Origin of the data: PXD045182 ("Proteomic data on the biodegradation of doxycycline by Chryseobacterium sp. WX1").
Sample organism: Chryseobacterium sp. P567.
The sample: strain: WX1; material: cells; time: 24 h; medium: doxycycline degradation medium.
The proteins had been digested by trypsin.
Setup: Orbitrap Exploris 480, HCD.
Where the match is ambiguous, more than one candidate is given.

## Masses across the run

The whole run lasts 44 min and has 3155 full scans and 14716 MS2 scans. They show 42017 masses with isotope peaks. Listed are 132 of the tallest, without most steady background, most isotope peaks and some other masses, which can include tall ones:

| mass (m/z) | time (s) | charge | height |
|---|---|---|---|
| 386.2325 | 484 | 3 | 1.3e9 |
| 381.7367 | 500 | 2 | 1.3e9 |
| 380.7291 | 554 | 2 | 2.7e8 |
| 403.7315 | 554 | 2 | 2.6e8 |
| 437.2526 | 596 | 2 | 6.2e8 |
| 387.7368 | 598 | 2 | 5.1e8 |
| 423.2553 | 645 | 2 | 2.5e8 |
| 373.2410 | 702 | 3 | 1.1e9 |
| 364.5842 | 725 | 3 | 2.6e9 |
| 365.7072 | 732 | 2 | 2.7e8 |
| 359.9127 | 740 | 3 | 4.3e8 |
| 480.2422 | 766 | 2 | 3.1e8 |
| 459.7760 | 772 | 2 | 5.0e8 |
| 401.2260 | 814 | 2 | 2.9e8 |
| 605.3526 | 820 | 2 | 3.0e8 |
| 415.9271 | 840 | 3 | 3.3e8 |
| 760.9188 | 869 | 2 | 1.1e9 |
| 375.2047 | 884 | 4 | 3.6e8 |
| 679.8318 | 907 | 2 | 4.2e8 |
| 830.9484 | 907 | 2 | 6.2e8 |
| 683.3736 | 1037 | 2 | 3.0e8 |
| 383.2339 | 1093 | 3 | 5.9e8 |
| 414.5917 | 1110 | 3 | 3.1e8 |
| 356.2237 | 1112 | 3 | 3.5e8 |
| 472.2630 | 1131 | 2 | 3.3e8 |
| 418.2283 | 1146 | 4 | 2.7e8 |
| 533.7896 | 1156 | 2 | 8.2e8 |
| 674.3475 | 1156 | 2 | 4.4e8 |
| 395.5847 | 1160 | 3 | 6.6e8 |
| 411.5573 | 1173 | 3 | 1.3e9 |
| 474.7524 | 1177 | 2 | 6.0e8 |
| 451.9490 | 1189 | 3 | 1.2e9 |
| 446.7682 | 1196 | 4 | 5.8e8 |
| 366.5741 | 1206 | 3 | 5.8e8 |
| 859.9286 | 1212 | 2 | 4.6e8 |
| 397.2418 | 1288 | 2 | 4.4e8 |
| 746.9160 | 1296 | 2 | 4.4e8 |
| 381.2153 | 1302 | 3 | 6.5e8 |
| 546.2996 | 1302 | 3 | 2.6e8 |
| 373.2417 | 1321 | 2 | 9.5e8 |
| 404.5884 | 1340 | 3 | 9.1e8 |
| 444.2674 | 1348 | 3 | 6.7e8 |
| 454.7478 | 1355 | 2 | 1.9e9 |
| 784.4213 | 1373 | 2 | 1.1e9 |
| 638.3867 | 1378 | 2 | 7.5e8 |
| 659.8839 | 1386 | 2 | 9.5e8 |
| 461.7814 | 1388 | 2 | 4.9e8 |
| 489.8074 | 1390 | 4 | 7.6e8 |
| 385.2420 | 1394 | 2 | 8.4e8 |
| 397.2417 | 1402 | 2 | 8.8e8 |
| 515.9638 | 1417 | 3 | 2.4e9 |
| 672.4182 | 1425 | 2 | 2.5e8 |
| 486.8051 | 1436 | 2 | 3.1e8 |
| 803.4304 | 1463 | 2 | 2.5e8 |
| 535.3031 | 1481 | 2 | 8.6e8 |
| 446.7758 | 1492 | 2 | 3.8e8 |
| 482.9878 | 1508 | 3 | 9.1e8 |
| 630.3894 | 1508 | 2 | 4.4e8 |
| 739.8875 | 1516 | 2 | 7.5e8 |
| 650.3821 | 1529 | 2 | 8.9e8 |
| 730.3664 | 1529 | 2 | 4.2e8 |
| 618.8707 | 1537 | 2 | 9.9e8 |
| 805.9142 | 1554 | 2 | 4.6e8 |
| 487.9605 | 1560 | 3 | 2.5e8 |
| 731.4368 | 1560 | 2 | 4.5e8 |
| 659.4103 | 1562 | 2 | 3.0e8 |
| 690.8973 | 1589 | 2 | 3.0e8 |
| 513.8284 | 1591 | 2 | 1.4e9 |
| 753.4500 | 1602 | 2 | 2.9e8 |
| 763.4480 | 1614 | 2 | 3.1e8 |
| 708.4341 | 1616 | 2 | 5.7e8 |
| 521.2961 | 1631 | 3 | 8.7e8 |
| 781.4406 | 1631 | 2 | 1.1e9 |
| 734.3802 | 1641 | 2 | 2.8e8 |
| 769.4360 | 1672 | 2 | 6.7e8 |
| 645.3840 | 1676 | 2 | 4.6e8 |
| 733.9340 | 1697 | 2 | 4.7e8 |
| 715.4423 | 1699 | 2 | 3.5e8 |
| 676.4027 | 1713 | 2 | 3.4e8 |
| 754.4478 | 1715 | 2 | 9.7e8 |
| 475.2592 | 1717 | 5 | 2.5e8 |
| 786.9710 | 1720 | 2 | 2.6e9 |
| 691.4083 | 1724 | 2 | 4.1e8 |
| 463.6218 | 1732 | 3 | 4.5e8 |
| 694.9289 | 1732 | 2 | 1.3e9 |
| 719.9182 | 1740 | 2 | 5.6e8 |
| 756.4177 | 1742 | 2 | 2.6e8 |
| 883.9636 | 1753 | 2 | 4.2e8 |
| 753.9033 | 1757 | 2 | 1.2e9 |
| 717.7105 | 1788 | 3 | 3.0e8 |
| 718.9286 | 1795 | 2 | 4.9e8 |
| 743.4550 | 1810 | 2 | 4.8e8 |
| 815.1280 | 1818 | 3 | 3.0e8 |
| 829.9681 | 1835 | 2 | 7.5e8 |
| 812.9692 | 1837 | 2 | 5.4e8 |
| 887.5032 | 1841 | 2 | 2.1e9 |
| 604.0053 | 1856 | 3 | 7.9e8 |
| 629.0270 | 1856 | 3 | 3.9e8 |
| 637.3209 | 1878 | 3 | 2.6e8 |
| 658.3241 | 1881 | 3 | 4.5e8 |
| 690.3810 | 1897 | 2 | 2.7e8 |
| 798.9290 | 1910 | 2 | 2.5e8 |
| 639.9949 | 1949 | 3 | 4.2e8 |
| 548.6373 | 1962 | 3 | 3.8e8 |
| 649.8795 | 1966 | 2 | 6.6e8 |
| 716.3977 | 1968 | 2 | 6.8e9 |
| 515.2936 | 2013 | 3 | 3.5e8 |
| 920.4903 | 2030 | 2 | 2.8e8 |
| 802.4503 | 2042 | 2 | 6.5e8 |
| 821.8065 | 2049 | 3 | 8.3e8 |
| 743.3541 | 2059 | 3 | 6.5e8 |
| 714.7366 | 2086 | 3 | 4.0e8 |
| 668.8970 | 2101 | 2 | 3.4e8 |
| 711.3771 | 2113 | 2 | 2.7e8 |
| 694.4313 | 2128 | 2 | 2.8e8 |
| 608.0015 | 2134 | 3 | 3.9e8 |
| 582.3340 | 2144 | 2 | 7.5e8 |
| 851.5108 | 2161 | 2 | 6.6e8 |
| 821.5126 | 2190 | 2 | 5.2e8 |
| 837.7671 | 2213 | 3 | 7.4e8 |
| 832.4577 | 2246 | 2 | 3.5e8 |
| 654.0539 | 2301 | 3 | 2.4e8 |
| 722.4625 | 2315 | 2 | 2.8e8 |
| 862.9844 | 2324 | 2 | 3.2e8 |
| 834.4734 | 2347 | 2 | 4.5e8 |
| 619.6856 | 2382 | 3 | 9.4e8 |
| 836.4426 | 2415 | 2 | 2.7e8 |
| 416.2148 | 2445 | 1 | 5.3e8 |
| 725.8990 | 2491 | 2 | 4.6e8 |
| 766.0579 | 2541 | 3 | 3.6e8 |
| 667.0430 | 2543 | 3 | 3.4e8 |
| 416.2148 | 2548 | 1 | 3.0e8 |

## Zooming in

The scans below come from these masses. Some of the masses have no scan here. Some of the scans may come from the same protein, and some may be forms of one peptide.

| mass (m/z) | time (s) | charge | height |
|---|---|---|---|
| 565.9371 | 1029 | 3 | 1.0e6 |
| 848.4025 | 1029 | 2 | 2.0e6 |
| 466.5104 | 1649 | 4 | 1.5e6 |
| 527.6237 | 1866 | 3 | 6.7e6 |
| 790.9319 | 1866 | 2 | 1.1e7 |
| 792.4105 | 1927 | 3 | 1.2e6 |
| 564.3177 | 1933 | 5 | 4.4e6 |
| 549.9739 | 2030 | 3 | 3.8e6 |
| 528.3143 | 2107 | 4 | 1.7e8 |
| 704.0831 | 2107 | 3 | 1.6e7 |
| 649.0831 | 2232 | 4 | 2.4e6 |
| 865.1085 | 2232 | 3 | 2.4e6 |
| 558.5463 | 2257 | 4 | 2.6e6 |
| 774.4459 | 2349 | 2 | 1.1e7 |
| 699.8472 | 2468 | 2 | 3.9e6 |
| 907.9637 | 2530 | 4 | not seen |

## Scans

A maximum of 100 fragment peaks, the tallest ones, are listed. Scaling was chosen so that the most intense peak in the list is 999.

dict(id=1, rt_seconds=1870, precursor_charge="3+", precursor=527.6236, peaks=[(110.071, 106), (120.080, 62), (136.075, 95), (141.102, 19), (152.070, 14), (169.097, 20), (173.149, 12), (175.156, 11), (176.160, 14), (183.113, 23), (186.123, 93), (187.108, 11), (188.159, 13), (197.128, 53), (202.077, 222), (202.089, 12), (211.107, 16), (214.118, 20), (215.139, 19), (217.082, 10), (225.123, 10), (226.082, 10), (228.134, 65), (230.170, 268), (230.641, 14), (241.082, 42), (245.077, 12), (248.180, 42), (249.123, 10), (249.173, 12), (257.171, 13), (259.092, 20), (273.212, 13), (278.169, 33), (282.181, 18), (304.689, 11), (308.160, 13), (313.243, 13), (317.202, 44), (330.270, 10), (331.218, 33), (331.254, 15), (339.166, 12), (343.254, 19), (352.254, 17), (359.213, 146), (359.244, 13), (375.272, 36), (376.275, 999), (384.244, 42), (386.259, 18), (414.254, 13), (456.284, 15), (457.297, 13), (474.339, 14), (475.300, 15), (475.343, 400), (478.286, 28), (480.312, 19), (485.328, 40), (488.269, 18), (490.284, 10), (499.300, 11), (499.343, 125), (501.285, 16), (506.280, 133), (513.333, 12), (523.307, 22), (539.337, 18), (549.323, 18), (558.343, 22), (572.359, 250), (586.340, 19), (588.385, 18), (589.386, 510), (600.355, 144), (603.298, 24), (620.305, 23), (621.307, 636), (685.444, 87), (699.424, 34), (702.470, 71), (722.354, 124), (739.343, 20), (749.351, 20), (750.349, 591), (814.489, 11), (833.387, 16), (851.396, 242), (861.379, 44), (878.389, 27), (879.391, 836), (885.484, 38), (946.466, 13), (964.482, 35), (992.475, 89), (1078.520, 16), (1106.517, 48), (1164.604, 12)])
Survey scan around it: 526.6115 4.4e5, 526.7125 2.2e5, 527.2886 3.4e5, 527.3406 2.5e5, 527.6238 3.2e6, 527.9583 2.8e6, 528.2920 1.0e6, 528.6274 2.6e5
Hits:
1) [TMT6plex]-EFDEELNVK[TMT6plex] [high]
Protein: NUDIX hydrolase (EG352_01545, A0AAD0YT32, Chryseobacterium indologenes)
Ion assignments: 376.275 y1 | 879.391 b5 | 621.307 b3 | 750.349 b4 | 589.386 y3 | 475.343 y2 | 230.170 intact tag | 572.359 y3-17 | 851.396 a5 | 359.213 b1 | 506.280 b2 | 722.354 a4 | 186.123 int NV-28 | 992.475 b6 | 685.444 y4-17 | 702.470 y4 | 228.134 int LN | 120.080 immonium F | 1106.517 b7 | 861.379 b5-18 | 241.082 int EE-18 | 964.482 a6 | 331.218 a1 | 478.286 a2 | 603.298 b3-18 | 259.092 int EE | 214.118 int NV | 488.269 b2-18 | 1078.520 a7 | 245.077 int DE | 814.489 y5-17 | 217.082 int DE-28

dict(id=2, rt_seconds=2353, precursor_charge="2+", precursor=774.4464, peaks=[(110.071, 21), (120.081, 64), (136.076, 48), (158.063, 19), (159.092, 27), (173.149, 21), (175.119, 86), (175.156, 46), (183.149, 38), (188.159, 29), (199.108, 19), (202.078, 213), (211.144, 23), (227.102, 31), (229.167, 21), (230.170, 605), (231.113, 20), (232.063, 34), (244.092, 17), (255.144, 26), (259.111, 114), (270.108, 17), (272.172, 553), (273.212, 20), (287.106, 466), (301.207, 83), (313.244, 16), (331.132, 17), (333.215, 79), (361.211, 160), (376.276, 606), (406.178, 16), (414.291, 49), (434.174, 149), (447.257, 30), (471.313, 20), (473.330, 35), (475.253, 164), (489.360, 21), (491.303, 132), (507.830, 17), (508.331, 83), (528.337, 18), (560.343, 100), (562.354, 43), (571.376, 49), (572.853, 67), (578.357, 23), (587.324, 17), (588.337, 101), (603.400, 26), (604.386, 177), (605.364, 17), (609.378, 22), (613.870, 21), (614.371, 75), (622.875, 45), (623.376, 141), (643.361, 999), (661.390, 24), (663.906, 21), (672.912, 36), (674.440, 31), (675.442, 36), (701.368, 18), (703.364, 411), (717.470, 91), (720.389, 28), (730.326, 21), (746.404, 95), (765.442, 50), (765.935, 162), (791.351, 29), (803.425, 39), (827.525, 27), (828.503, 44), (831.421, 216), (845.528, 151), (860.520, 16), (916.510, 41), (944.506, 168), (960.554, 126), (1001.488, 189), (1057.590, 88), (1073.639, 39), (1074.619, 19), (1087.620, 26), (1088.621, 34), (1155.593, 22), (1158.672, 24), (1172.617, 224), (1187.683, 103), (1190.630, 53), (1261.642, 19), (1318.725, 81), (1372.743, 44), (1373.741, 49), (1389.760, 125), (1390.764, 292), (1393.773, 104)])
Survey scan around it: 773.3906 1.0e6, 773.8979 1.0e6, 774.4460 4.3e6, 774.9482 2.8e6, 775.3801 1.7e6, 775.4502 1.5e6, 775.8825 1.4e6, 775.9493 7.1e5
Hits:
1) [TMT6plex]-MNIDQILDK[TMT6plex] [high]
Protein: Crp/Fnr family transcriptional regulator (EU348_21505, A0A411DT95, Chryseobacterium indologenes)
Ion assignments: 376.276 y1 | 230.170 intact tag | 703.364 b4 | 1172.617 b8 | 831.421 b5 | 604.386 y3 | 944.506 b6 | 475.253 b2 | 765.935 p-17^2 | 361.211 b1 | 845.528 y5 | 491.303 y2 | 960.554 y6 | 1187.683 y8 | 588.337 b3 | 560.343 a3 | 717.470 y4 | 1057.590 b7 | 333.215 a1 | 765.442 p-18^2 | 828.503 y5-17 | 916.510 a6 | 803.425 a5 | 1073.639 y7 | 447.257 a2 | 827.525 y5-18 | 1155.593 b8-17

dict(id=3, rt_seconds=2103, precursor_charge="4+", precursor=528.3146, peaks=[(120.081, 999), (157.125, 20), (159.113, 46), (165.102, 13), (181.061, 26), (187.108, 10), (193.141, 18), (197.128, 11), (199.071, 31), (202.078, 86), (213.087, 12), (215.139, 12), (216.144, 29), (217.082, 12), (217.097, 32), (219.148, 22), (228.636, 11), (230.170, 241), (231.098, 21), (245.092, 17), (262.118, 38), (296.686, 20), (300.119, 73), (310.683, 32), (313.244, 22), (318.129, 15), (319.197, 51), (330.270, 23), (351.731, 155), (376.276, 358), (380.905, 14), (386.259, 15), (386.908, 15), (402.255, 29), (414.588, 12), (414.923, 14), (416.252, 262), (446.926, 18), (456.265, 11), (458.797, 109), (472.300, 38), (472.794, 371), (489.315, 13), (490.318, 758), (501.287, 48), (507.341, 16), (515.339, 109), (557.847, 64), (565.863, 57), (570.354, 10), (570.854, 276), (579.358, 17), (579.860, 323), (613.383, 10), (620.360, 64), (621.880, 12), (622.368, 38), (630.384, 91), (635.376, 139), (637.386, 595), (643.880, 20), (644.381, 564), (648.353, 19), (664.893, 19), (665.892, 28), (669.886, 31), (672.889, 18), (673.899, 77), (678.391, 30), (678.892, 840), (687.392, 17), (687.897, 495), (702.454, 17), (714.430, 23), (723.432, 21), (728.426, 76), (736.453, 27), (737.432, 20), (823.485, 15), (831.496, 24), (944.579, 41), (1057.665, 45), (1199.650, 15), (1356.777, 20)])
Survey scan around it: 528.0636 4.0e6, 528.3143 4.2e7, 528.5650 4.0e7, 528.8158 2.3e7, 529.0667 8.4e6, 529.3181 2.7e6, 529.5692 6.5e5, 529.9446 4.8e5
Hits:
1) [TMT6plex]-K[TMT6plex]DEILTESVFNK[TMT6plex] [high]
Protein: glycine dehydrogenase (aminomethyl-transferring) (gcvP, A0A411DL98, Chryseobacterium indologenes)
Ion assignments: 120.081 immonium F | 678.892 b8-18^2 | 490.318 y2 | 637.386 y3 | 644.381 b7^2 | 687.897 b8^2 | 472.794 b4^2 | 376.276 y1 | 579.860 b6^2 | 570.854 b6-18^2 | 416.252 b3^2 | 230.170 intact tag | 351.731 b2^2 | 635.376 b7-18^2 | 728.426 b9-18^2 | 300.119 int TES-18 | 620.360 y3-17 | 319.197 y3^2 | 159.113 int SV-28 | 1057.665 b5 | 944.579 b4 | 262.118 int FN | 310.683 y3-17^2 | 199.071 int ES-18 | 736.453 y4 | 831.496 b3 | 231.098 int TE | 1356.777 b8-18 | 737.432 b9^2 | 702.454 b2 | 318.129 int TES | 823.485 y5 | 217.082 int ES | 215.139 int LT | 213.087 int TE-18 | 197.128 int LT-18 | 187.108 int SV

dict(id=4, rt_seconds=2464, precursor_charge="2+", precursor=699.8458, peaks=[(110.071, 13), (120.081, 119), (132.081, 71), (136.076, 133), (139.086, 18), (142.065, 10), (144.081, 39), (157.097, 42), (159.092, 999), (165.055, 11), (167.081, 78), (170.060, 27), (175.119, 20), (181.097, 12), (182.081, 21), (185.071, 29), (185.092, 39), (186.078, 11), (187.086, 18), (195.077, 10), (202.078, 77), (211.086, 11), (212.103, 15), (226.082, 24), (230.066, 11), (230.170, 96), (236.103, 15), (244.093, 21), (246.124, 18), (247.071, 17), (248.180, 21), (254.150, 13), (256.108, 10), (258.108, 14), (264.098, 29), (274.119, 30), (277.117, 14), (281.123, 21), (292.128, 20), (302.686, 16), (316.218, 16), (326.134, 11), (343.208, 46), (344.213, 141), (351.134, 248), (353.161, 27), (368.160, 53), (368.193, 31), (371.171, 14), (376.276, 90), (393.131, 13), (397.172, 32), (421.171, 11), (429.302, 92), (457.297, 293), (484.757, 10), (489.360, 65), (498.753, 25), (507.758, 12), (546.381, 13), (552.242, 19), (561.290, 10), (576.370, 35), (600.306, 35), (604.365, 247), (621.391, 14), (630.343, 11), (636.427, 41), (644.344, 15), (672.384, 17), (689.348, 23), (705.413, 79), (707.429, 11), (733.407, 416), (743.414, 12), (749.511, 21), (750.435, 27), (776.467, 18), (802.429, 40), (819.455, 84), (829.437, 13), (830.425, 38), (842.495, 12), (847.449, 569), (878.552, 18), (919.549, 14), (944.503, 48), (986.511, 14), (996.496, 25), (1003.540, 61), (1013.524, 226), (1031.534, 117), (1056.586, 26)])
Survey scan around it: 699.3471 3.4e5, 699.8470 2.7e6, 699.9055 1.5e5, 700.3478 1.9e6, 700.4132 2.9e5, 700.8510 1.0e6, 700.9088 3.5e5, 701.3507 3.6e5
Hits:
1) [TMT6plex]-NIFENPSWY [high]
Protein: glycine dehydrogenase (aminomethyl-transferring) (gcvP, A0A411DL98, Chryseobacterium indologenes)
Ion assignments: 159.092 immonium W | 847.449 b5 | 733.407 b4 | 457.297 b2 | 604.365 b3 | 1013.524 b7-18 | 344.213 b1 | 136.076 immonium Y | 120.081 immonium F | 1031.534 b7 | 230.170 intact tag | 429.302 a2 | 819.455 a5 | 705.413 a4 | 167.081 int PS-18 | 1003.540 a7 | 368.160 y2 | 944.503 b6 | 157.097 int PS-28 | 185.092 int PS | 830.425 b5-17 | 576.370 a3 | 274.119 int SW | 353.161 int PSW-18 | 226.082 int EN-18 | 182.081 y1 | 244.093 int EN | 552.242 y4 | 246.124 int SW-28 | 316.218 a1 | 212.103 int NP | 277.117 int FE | 371.171 int PSW | 829.437 b5-18 | 256.108 int SW-18

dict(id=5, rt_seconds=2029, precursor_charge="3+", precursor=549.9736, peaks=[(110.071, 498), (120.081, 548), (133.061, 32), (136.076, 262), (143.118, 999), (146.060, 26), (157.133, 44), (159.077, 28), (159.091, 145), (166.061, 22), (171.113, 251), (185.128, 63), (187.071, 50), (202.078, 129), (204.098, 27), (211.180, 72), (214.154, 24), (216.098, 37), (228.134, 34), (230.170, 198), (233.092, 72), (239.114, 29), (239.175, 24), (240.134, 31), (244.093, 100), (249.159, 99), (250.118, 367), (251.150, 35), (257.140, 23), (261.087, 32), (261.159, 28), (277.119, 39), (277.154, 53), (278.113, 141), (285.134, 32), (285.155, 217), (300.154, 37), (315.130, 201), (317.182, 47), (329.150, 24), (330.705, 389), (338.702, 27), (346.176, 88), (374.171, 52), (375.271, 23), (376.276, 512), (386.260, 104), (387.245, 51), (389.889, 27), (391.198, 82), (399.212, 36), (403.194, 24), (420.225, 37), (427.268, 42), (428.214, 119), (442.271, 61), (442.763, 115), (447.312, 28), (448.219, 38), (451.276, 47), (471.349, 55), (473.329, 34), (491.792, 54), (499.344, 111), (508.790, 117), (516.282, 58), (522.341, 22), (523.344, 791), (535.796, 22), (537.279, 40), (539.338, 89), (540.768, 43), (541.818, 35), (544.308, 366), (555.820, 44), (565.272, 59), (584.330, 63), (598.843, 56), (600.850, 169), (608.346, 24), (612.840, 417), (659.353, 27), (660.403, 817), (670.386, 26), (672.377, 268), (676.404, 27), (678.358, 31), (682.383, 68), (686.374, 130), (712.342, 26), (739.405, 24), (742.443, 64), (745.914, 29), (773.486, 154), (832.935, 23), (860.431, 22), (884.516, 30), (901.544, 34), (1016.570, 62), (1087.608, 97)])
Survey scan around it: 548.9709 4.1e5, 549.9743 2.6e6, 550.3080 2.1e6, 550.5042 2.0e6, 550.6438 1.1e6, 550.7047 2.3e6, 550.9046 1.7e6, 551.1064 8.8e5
Hits:
1) GLNYIADQIHFK[TMT6plex] [high]
Protein: glycine dehydrogenase (aminomethyl-transferring) (gcvP, A0A411DL98, Chryseobacterium indologenes)
Ion assignments: 143.118 a2 | 660.403 y3 | 523.344 y2 | 120.081 immonium F | 376.276 y1 | 110.071 immonium H | 330.705 y3^2 | 250.118 int NY-28 | 544.308 y7^2 | 136.076 immonium Y | 171.113 b2 | 285.155 b3 | 315.130 int ADQ | 230.170 intact tag | 600.850 y8^2 | 773.486 y4 | 278.113 int NY | 428.214 int IADQ | 508.790 y6^2 | 442.763 y5-17^2 | 244.093 int DQ | 249.159 int YI-28 | 1087.608 y7 | 391.198 int LNY | 682.383 y9^2 | 185.128 int IA | 1016.570 y6 | 277.154 int YI | 387.245 y4^2 | 187.071 int AD | 451.276 y5^2 | 157.133 int IA-28 | 448.219 b4 | 216.098 int DQ-28 | 300.154 int IAD | 420.225 a4 | 251.150 int IH | 228.134 int LN | 901.544 y5 | 285.134 int HF | 884.516 y5-17 | 159.077 int AD-28 | 739.405 y10^2 | 257.140 int HF-28 | 535.796 y7-17^2

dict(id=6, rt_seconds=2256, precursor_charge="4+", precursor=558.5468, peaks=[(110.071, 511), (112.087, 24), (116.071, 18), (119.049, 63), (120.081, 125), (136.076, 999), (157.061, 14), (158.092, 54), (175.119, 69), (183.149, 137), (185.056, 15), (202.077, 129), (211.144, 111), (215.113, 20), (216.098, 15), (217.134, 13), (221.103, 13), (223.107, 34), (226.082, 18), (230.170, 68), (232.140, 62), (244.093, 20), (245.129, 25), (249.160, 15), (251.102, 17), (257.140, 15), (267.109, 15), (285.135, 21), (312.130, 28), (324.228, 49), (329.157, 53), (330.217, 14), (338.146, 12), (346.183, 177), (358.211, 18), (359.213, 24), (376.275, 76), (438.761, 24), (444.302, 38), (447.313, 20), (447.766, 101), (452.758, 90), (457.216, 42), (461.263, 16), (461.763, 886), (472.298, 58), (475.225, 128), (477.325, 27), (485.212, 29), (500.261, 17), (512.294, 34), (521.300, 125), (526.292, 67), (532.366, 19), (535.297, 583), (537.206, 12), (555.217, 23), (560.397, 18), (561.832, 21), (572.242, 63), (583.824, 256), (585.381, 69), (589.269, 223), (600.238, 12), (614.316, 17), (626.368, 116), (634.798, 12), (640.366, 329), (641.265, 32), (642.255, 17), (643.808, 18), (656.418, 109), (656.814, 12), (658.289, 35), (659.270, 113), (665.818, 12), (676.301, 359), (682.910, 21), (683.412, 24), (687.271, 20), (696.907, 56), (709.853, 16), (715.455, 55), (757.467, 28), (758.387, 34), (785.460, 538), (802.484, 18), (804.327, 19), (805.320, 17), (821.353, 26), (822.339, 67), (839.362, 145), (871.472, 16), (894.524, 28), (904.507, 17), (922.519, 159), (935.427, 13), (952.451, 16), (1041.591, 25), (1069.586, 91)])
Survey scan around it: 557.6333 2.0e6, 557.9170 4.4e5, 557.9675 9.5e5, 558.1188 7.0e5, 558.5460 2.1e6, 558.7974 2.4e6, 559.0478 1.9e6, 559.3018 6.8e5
Hits:
1) [TMT6plex]-EILAEHFPILYSNENGR [high]
Protein: glycine dehydrogenase (aminomethyl-transferring) (gcvP, A0A411DL98, Chryseobacterium indologenes)
Ion assignments: 136.076 immonium Y | 461.763 b6^2 | 535.297 b7^2 | 785.460 b5 | 110.071 immonium H | 676.301 y6 | 640.366 b9^2 | 583.824 b8^2 | 589.269 y5 | 346.183 y3 | 922.519 b6 | 839.362 y7 | 183.149 int PI-28 | 475.225 y4 | 120.081 immonium F | 659.270 y6-17 | 211.144 int PI | 656.418 b4 | 1069.586 b7 | 452.758 b6-18^2 | 585.381 b3 | 175.119 y1 | 230.170 intact tag | 526.292 b7-18^2 | 822.339 y7-17 | 572.242 y5-17 | 232.140 y2 | 472.298 b2 | 696.907 b10^2 | 158.092 y1-17 | 329.157 y3-17 | 324.228 int PIL | 457.216 y4-18 | 444.302 a2 | 658.289 y6-18 | 223.107 int YS-28 | 485.212 int AEHF | 894.524 a6 | 757.467 a5 | 821.353 y7-18 | 245.129 int FP | 1041.591 a7 | 112.087 immonium R-17 | 359.213 b1 | 285.135 int HF | 215.113 y2-17 | 244.093 int NE | 226.082 int NE-18 | 358.211 int FPI | 904.507 b6-18 | 251.102 int YS | 952.451 y8 | 267.109 int EH | 216.098 int NE-28 | 257.140 int HF-28 | 217.134 int FP-28 | 935.427 y8-17 | 338.146 int AEH

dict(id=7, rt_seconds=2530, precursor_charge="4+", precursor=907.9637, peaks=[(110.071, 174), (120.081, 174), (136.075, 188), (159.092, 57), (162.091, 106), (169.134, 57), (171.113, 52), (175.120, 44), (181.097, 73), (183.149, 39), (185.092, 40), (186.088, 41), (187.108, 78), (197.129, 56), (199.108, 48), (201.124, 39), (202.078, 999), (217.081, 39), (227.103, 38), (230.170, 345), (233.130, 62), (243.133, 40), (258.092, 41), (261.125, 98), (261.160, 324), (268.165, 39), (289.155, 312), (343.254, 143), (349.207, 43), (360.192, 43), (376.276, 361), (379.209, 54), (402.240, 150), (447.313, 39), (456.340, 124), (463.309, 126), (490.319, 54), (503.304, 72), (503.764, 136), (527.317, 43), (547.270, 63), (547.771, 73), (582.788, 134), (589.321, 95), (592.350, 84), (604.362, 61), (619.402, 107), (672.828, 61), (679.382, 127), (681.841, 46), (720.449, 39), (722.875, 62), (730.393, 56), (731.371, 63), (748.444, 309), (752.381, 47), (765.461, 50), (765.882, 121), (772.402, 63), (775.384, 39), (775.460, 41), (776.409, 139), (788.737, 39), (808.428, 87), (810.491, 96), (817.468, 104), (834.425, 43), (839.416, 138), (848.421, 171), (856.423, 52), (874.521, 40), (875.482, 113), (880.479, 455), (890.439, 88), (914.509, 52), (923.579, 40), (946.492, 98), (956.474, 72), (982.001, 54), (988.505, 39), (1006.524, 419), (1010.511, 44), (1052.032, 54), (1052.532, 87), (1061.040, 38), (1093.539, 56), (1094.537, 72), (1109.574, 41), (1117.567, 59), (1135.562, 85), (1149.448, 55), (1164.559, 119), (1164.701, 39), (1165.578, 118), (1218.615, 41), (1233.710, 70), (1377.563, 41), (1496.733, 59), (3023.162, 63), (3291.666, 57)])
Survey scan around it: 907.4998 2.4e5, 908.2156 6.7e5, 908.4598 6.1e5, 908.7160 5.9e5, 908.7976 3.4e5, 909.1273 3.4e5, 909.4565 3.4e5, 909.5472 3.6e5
Hits:
1) [TMT6plex]-LMDYGFHAPTVSFPVAGTLM[Oxidation]IEPTESESK[TMT6plex] [high]
Protein: glycine dehydrogenase (aminomethyl-transferring) (gcvP, A0A411DL98, Chryseobacterium indologenes)
Ion assignments: 1006.524 y7 | 376.276 y1 | 230.170 intact tag | 136.075 immonium Y | 110.071 immonium H | 120.081 immonium F | 848.421 b13^2 | 343.254 b1 | 839.416 b13-18^2 | 503.764 y7^2 | 582.788 b8^2 | 679.382 y4 | 463.309 y2 | 765.882 b12-18^2 | 1164.559 b8 | 946.492 b15^2 | 589.321 b3 | 1052.532 y27^3 | 808.428 y5 | 1135.562 y8 | 592.350 y3 | 547.771 b7^2 iso1 | 1094.537 b7 iso1 | 956.474 b6 | 547.270 b7^2 | 731.371 b11^2 | 672.828 b10-18^2 | 1117.567 b19^2 | 1093.539 b7 | 1052.032 b18-18^2 | 982.001 b16^2 | 752.381 b4 | 681.841 b10^2 | 1010.511 b17^2 | 988.505 y7-18 | 268.165 int PVA | 1061.040 b18^2

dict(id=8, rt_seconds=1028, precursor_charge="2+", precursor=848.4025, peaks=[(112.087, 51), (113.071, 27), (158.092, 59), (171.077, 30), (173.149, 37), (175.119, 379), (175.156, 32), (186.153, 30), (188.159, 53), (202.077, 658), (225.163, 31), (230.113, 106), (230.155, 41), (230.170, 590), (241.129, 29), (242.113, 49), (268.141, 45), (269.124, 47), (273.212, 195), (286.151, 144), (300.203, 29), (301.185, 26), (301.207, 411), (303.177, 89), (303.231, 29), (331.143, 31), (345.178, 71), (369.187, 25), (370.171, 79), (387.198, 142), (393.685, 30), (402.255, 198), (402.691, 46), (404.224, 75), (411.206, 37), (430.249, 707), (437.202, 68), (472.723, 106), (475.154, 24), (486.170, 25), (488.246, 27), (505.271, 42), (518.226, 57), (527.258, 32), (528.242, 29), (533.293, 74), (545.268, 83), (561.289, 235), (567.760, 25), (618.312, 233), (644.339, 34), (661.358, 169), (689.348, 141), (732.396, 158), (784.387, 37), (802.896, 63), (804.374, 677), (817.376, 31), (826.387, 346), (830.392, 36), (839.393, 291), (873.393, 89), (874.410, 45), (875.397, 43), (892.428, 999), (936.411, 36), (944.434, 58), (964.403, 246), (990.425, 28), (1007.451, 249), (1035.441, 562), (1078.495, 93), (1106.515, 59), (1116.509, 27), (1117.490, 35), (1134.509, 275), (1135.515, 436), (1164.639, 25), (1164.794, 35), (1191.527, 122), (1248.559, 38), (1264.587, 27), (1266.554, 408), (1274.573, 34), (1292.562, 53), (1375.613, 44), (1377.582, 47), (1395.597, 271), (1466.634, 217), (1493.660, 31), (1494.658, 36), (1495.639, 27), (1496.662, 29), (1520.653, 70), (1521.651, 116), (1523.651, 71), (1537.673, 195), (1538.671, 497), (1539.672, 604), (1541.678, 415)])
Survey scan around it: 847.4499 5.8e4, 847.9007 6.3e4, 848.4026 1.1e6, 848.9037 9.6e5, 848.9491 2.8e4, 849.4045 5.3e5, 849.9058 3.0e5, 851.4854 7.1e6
Hits:
1) [TMT6plex]-AEMGADC[Carbamidomethyl]AVGTTQR [high]
Protein: glycine dehydrogenase (aminomethyl-transferring) (gcvP, A0A411DL98, Chryseobacterium indologenes)
Ion assignments: 892.428 y8 | 430.249 b2 | 804.374 b6 | 230.170 intact tag | 1035.441 b8 | 1135.515 y11 | 301.207 b1 | 1266.554 y12 | 175.119 y1 | 839.393 p-18^2 | 1134.509 b9 | 1395.597 y13 | 1007.451 y9 | 964.403 b7 | 561.289 b3 | 618.312 b4 | 402.255 a2 | 273.212 a1 | 661.358 y6 | 732.396 y7 | 286.151 y2-17 | 387.198 y3-17 | 689.348 b5 | 1191.527 b10 | 230.113 int TQ | 1078.495 y10 | 303.177 y2 | 545.268 y5-17 | 404.224 y3 | 533.293 a3 | 1106.515 a9 | 158.092 y1-17 | 112.087 immonium R-17 | 1377.582 y13-18 | 874.410 y8-18 | 1375.613 b12-18 | 875.397 y8-17 | 505.271 y4 | 936.411 a7 | 644.339 y6-17 | 1274.573 b11-18 | 331.143 int C[Carbamidomethyl]AV | 990.425 y9-17 | 1116.509 b9-18 | 488.246 y4-17

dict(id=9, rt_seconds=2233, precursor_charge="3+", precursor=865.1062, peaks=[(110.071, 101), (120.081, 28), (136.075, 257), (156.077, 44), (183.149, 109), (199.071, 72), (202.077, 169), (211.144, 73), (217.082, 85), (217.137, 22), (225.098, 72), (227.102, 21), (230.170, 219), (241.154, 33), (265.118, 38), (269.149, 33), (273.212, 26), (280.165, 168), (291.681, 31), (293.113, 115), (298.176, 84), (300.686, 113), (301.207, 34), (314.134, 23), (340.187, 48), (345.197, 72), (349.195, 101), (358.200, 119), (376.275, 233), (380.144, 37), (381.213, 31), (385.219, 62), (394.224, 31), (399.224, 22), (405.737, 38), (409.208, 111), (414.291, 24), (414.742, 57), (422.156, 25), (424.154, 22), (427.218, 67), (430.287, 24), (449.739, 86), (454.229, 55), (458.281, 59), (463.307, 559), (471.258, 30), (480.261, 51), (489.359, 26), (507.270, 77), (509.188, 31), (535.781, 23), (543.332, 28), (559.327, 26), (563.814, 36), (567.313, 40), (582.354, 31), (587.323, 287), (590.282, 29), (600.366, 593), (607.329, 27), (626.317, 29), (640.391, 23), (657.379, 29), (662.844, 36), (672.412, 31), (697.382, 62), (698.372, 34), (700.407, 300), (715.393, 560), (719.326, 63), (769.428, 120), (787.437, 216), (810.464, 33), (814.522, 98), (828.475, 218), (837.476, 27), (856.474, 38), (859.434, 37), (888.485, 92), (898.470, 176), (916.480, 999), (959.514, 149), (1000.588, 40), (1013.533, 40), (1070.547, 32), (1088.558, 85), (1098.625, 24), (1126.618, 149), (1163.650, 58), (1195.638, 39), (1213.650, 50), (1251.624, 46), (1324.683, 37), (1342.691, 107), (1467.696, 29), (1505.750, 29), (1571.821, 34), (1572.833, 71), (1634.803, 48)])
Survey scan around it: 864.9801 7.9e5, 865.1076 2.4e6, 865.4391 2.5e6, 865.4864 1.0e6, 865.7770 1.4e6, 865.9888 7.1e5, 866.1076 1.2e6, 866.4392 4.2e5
Hits:
1) [TMT6plex]-DLEISEPLSEYEMLN[Deamidated]HSK[TMT6plex] [high]
Protein: glycine dehydrogenase (aminomethyl-transferring) (gcvP, A0A411DL98, Chryseobacterium indologenes)
Ion assignments: 916.480 b6 | 600.366 y3 | 715.393 y4 | 463.307 y2 | 700.407 b4 | 587.323 b3 | 136.075 immonium Y | 376.275 y1 | 230.170 intact tag | 828.475 y5 | 787.437 b5 | 898.470 b6-18 | 280.165 int PLS-18 | 1126.618 b8 | 959.514 y6 | 769.428 b5-18 | 358.200 y4^2 | 293.113 int EY | 300.686 y3^2 | 183.149 int PL-28 | 1342.691 b10 | 349.195 y4-18^2 | 110.071 immonium H | 888.485 a6 | 217.082 int SE | 1088.558 y7 | 298.176 int PLS | 211.144 int PL | 199.071 int SE-18 | 225.098 int HS | 345.197 b1 | 427.218 int ISEP | 719.326 int PLSEYE | 697.382 y4-18 | 458.281 b2 | 414.742 y5^2 | 480.261 y6^2 | 1213.650 b9 | 340.187 int EPL | 1634.803 b12 | 1251.624 y8 | 1013.533 b7 | 1195.638 b9-18 | 405.737 y5-18^2 | 265.118 int EY-28 | 380.144 int SEY | 859.434 p-17^3 | 1324.683 b10-18 | 698.372 y4-17 | 810.464 y5-18 | 1070.547 y7-18 | 672.412 a4 | 291.681 y3-18^2 | 582.354 y3-18 | 509.188 int SEYE | 471.258 y6-18^2 | 626.317 y8^2 | 1467.696 y10 | 1505.750 b11 | 590.282 int PLSEY | 559.327 a3 | 422.156 int EYE | 1098.625 a8 | 430.287 a2 | 314.134 int SEP | 535.781 y7-18^2 | 424.154 int YEM | 227.102 int EP

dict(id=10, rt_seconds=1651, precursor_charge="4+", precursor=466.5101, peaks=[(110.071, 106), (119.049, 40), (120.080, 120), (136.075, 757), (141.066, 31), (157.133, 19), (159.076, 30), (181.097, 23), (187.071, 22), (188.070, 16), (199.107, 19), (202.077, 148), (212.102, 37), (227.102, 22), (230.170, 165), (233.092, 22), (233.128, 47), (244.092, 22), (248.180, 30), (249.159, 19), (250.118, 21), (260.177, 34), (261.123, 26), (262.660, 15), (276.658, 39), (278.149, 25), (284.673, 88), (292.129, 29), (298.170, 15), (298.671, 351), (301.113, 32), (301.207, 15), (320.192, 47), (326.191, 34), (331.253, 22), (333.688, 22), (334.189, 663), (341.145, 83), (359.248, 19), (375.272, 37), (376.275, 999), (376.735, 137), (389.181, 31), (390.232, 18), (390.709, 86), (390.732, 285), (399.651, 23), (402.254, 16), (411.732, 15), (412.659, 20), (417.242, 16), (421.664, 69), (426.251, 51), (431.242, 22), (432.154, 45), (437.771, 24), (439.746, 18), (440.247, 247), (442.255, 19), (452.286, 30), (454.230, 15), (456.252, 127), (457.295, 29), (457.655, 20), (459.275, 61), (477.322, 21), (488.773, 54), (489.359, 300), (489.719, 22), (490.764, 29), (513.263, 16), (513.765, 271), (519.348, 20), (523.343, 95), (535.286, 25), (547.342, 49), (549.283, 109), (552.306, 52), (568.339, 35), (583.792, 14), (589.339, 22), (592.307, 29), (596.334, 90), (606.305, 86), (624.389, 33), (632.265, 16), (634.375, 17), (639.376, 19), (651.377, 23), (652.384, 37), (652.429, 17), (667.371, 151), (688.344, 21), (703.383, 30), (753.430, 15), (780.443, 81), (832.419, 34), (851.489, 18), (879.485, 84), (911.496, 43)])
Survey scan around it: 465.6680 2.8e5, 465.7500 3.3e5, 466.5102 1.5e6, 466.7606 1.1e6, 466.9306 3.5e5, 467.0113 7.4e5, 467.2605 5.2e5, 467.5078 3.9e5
Hits:
1) [TMT6plex]-ATGHAIMN[Deamidated]ANYLK[TMT6plex] [fairly high]
Protein: glycine dehydrogenase (aminomethyl-transferring) (gcvP, A0A411DL98, Chryseobacterium indologenes)
Ion assignments: 376.275 y1 | 136.075 immonium Y | 334.189 b5^2 | 298.671 b4^2 | 489.359 y2 | 390.732 b6^2 | 513.765 b8^2 | 230.170 intact tag | 667.371 b5 | 456.252 b7^2 | 549.283 b9^2 | 110.071 immonium H | 596.334 b4 | 606.305 b10^2 | 459.275 b3 | 432.154 int MN[Deamidated]AN | 911.496 b7 | 568.339 a4 | 301.113 int N[Deamidated]AN | 141.066 int TG-18 | 159.076 int TG | 187.071 int N[Deamidated]A | 359.248 y1-17 | 639.376 a5 | 402.254 b2 | 301.207 b1

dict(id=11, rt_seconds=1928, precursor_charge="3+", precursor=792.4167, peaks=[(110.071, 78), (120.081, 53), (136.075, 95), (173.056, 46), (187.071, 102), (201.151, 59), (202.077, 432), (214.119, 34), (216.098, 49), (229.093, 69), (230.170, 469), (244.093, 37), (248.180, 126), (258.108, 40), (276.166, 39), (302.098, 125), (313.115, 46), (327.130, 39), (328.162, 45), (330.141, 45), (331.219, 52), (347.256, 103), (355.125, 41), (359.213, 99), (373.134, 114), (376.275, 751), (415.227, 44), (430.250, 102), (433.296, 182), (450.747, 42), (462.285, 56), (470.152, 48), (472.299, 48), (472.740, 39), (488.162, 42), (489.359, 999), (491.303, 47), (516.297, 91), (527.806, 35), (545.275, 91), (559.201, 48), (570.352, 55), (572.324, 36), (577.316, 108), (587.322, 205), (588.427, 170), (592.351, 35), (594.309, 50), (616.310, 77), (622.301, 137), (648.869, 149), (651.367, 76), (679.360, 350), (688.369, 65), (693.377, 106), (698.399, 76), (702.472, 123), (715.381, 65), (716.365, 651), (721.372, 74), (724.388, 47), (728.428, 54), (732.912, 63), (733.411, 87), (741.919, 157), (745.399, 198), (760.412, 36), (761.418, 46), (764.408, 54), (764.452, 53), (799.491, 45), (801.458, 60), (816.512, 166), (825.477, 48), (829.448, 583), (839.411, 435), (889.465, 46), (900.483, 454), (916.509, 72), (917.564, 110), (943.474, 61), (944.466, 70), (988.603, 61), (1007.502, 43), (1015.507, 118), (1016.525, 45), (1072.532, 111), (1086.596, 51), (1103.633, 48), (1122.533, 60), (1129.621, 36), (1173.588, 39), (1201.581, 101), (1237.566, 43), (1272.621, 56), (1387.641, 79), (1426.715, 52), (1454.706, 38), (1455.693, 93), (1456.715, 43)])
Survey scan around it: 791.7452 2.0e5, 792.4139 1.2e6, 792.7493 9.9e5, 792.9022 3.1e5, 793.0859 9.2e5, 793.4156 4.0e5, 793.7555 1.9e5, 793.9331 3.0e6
Hits:
1) [TMT6plex]-EIDEIAN[Deamidated]GEADATNNVLK[TMT6plex] [high]
Protein: glycine dehydrogenase (aminomethyl-transferring) (gcvP, A0A411DL98, Chryseobacterium indologenes)
Ion assignments: 489.359 y2 | 376.275 y1 | 716.365 b4 | 829.448 b5 | 230.170 intact tag | 900.483 b6 | 587.322 b3 | 588.427 y3 | 816.512 y5 | 302.098 int N[Deamidated]GE | 702.472 y4 | 1015.507 b7 | 373.134 int AN[Deamidated]GE | 1072.532 b8 | 917.564 y6 | 187.071 int AN[Deamidated] | 1201.581 b9 | 359.213 b1 | 1387.641 b11 | 229.093 int NN | 688.369 a4 | 943.474 y16-18^2 | 988.603 y7 | 801.458 a5 | 1272.621 b10 | 331.219 a1 | 1086.596 y8-17 | 216.098 int TN | 1103.633 y8 | 472.299 b2 | 173.056 int N[Deamidated]G | 328.162 int NNV | 799.491 y5-17 | 330.141 int TNN | 258.108 int GEA | 1173.588 a9 | 244.093 int AN[Deamidated]G | 214.119 int NV

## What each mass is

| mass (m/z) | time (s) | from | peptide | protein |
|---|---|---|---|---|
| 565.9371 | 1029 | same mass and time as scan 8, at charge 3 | [TMT6plex]-AEMGADC[Carbamidomethyl]AVGTTQR | gcvP |
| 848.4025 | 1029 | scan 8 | [TMT6plex]-AEMGADC[Carbamidomethyl]AVGTTQR | gcvP |
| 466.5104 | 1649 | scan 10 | [TMT6plex]-ATGHAIMN[Deamidated]ANYLK[TMT6plex] | gcvP |
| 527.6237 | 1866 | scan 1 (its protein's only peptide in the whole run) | [TMT6plex]-EFDEELNVK[TMT6plex] | NUDIX hydrolase (A0AAD0YT32) (rests on one peptide) |
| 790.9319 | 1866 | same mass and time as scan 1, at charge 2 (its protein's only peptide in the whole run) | [TMT6plex]-EFDEELNVK[TMT6plex] | NUDIX hydrolase (A0AAD0YT32) (rests on one peptide) |
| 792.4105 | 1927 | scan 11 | [TMT6plex]-EIDEIAN[Deamidated]GEADATNNVLK[TMT6plex] | gcvP |
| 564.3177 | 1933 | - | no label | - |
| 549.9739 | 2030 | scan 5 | GLNYIADQIHFK[TMT6plex] | gcvP |
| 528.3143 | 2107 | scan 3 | [TMT6plex]-K[TMT6plex]DEILTESVFNK[TMT6plex] | gcvP |
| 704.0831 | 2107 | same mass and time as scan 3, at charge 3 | [TMT6plex]-K[TMT6plex]DEILTESVFNK[TMT6plex] | gcvP |
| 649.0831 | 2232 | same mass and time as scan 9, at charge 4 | [TMT6plex]-DLEISEPLSEYEMLN[Deamidated]HSK[TMT6plex] | gcvP |
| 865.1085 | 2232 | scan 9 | [TMT6plex]-DLEISEPLSEYEMLN[Deamidated]HSK[TMT6plex] | gcvP |
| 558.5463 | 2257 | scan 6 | [TMT6plex]-EILAEHFPILYSNENGR | gcvP |
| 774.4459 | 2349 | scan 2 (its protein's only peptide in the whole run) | [TMT6plex]-MNIDQILDK[TMT6plex] | Crp/Fnr family transcriptional regulator (A0A411DT95) (rests on one peptide) |
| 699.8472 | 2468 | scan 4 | [TMT6plex]-NIFENPSWY | gcvP |
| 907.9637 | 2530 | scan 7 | [TMT6plex]-LMDYGFHAPTVSFPVAGTLM[Oxidation]IEPTESESK[TMT6plex] | gcvP |

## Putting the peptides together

- Scans 3, 4, 5, 6, 7, 8, 9, 10 and 11: 9 peptides of glycine dehydrogenase (aminomethyl-transferring) (gcvP, A0A411DL98, Chryseobacterium indologenes). These scans cover residues 47-64, 93-101, 255-268, 352-363, 464-475, 774-803, 829-857 and 873-890 of its 952 residues.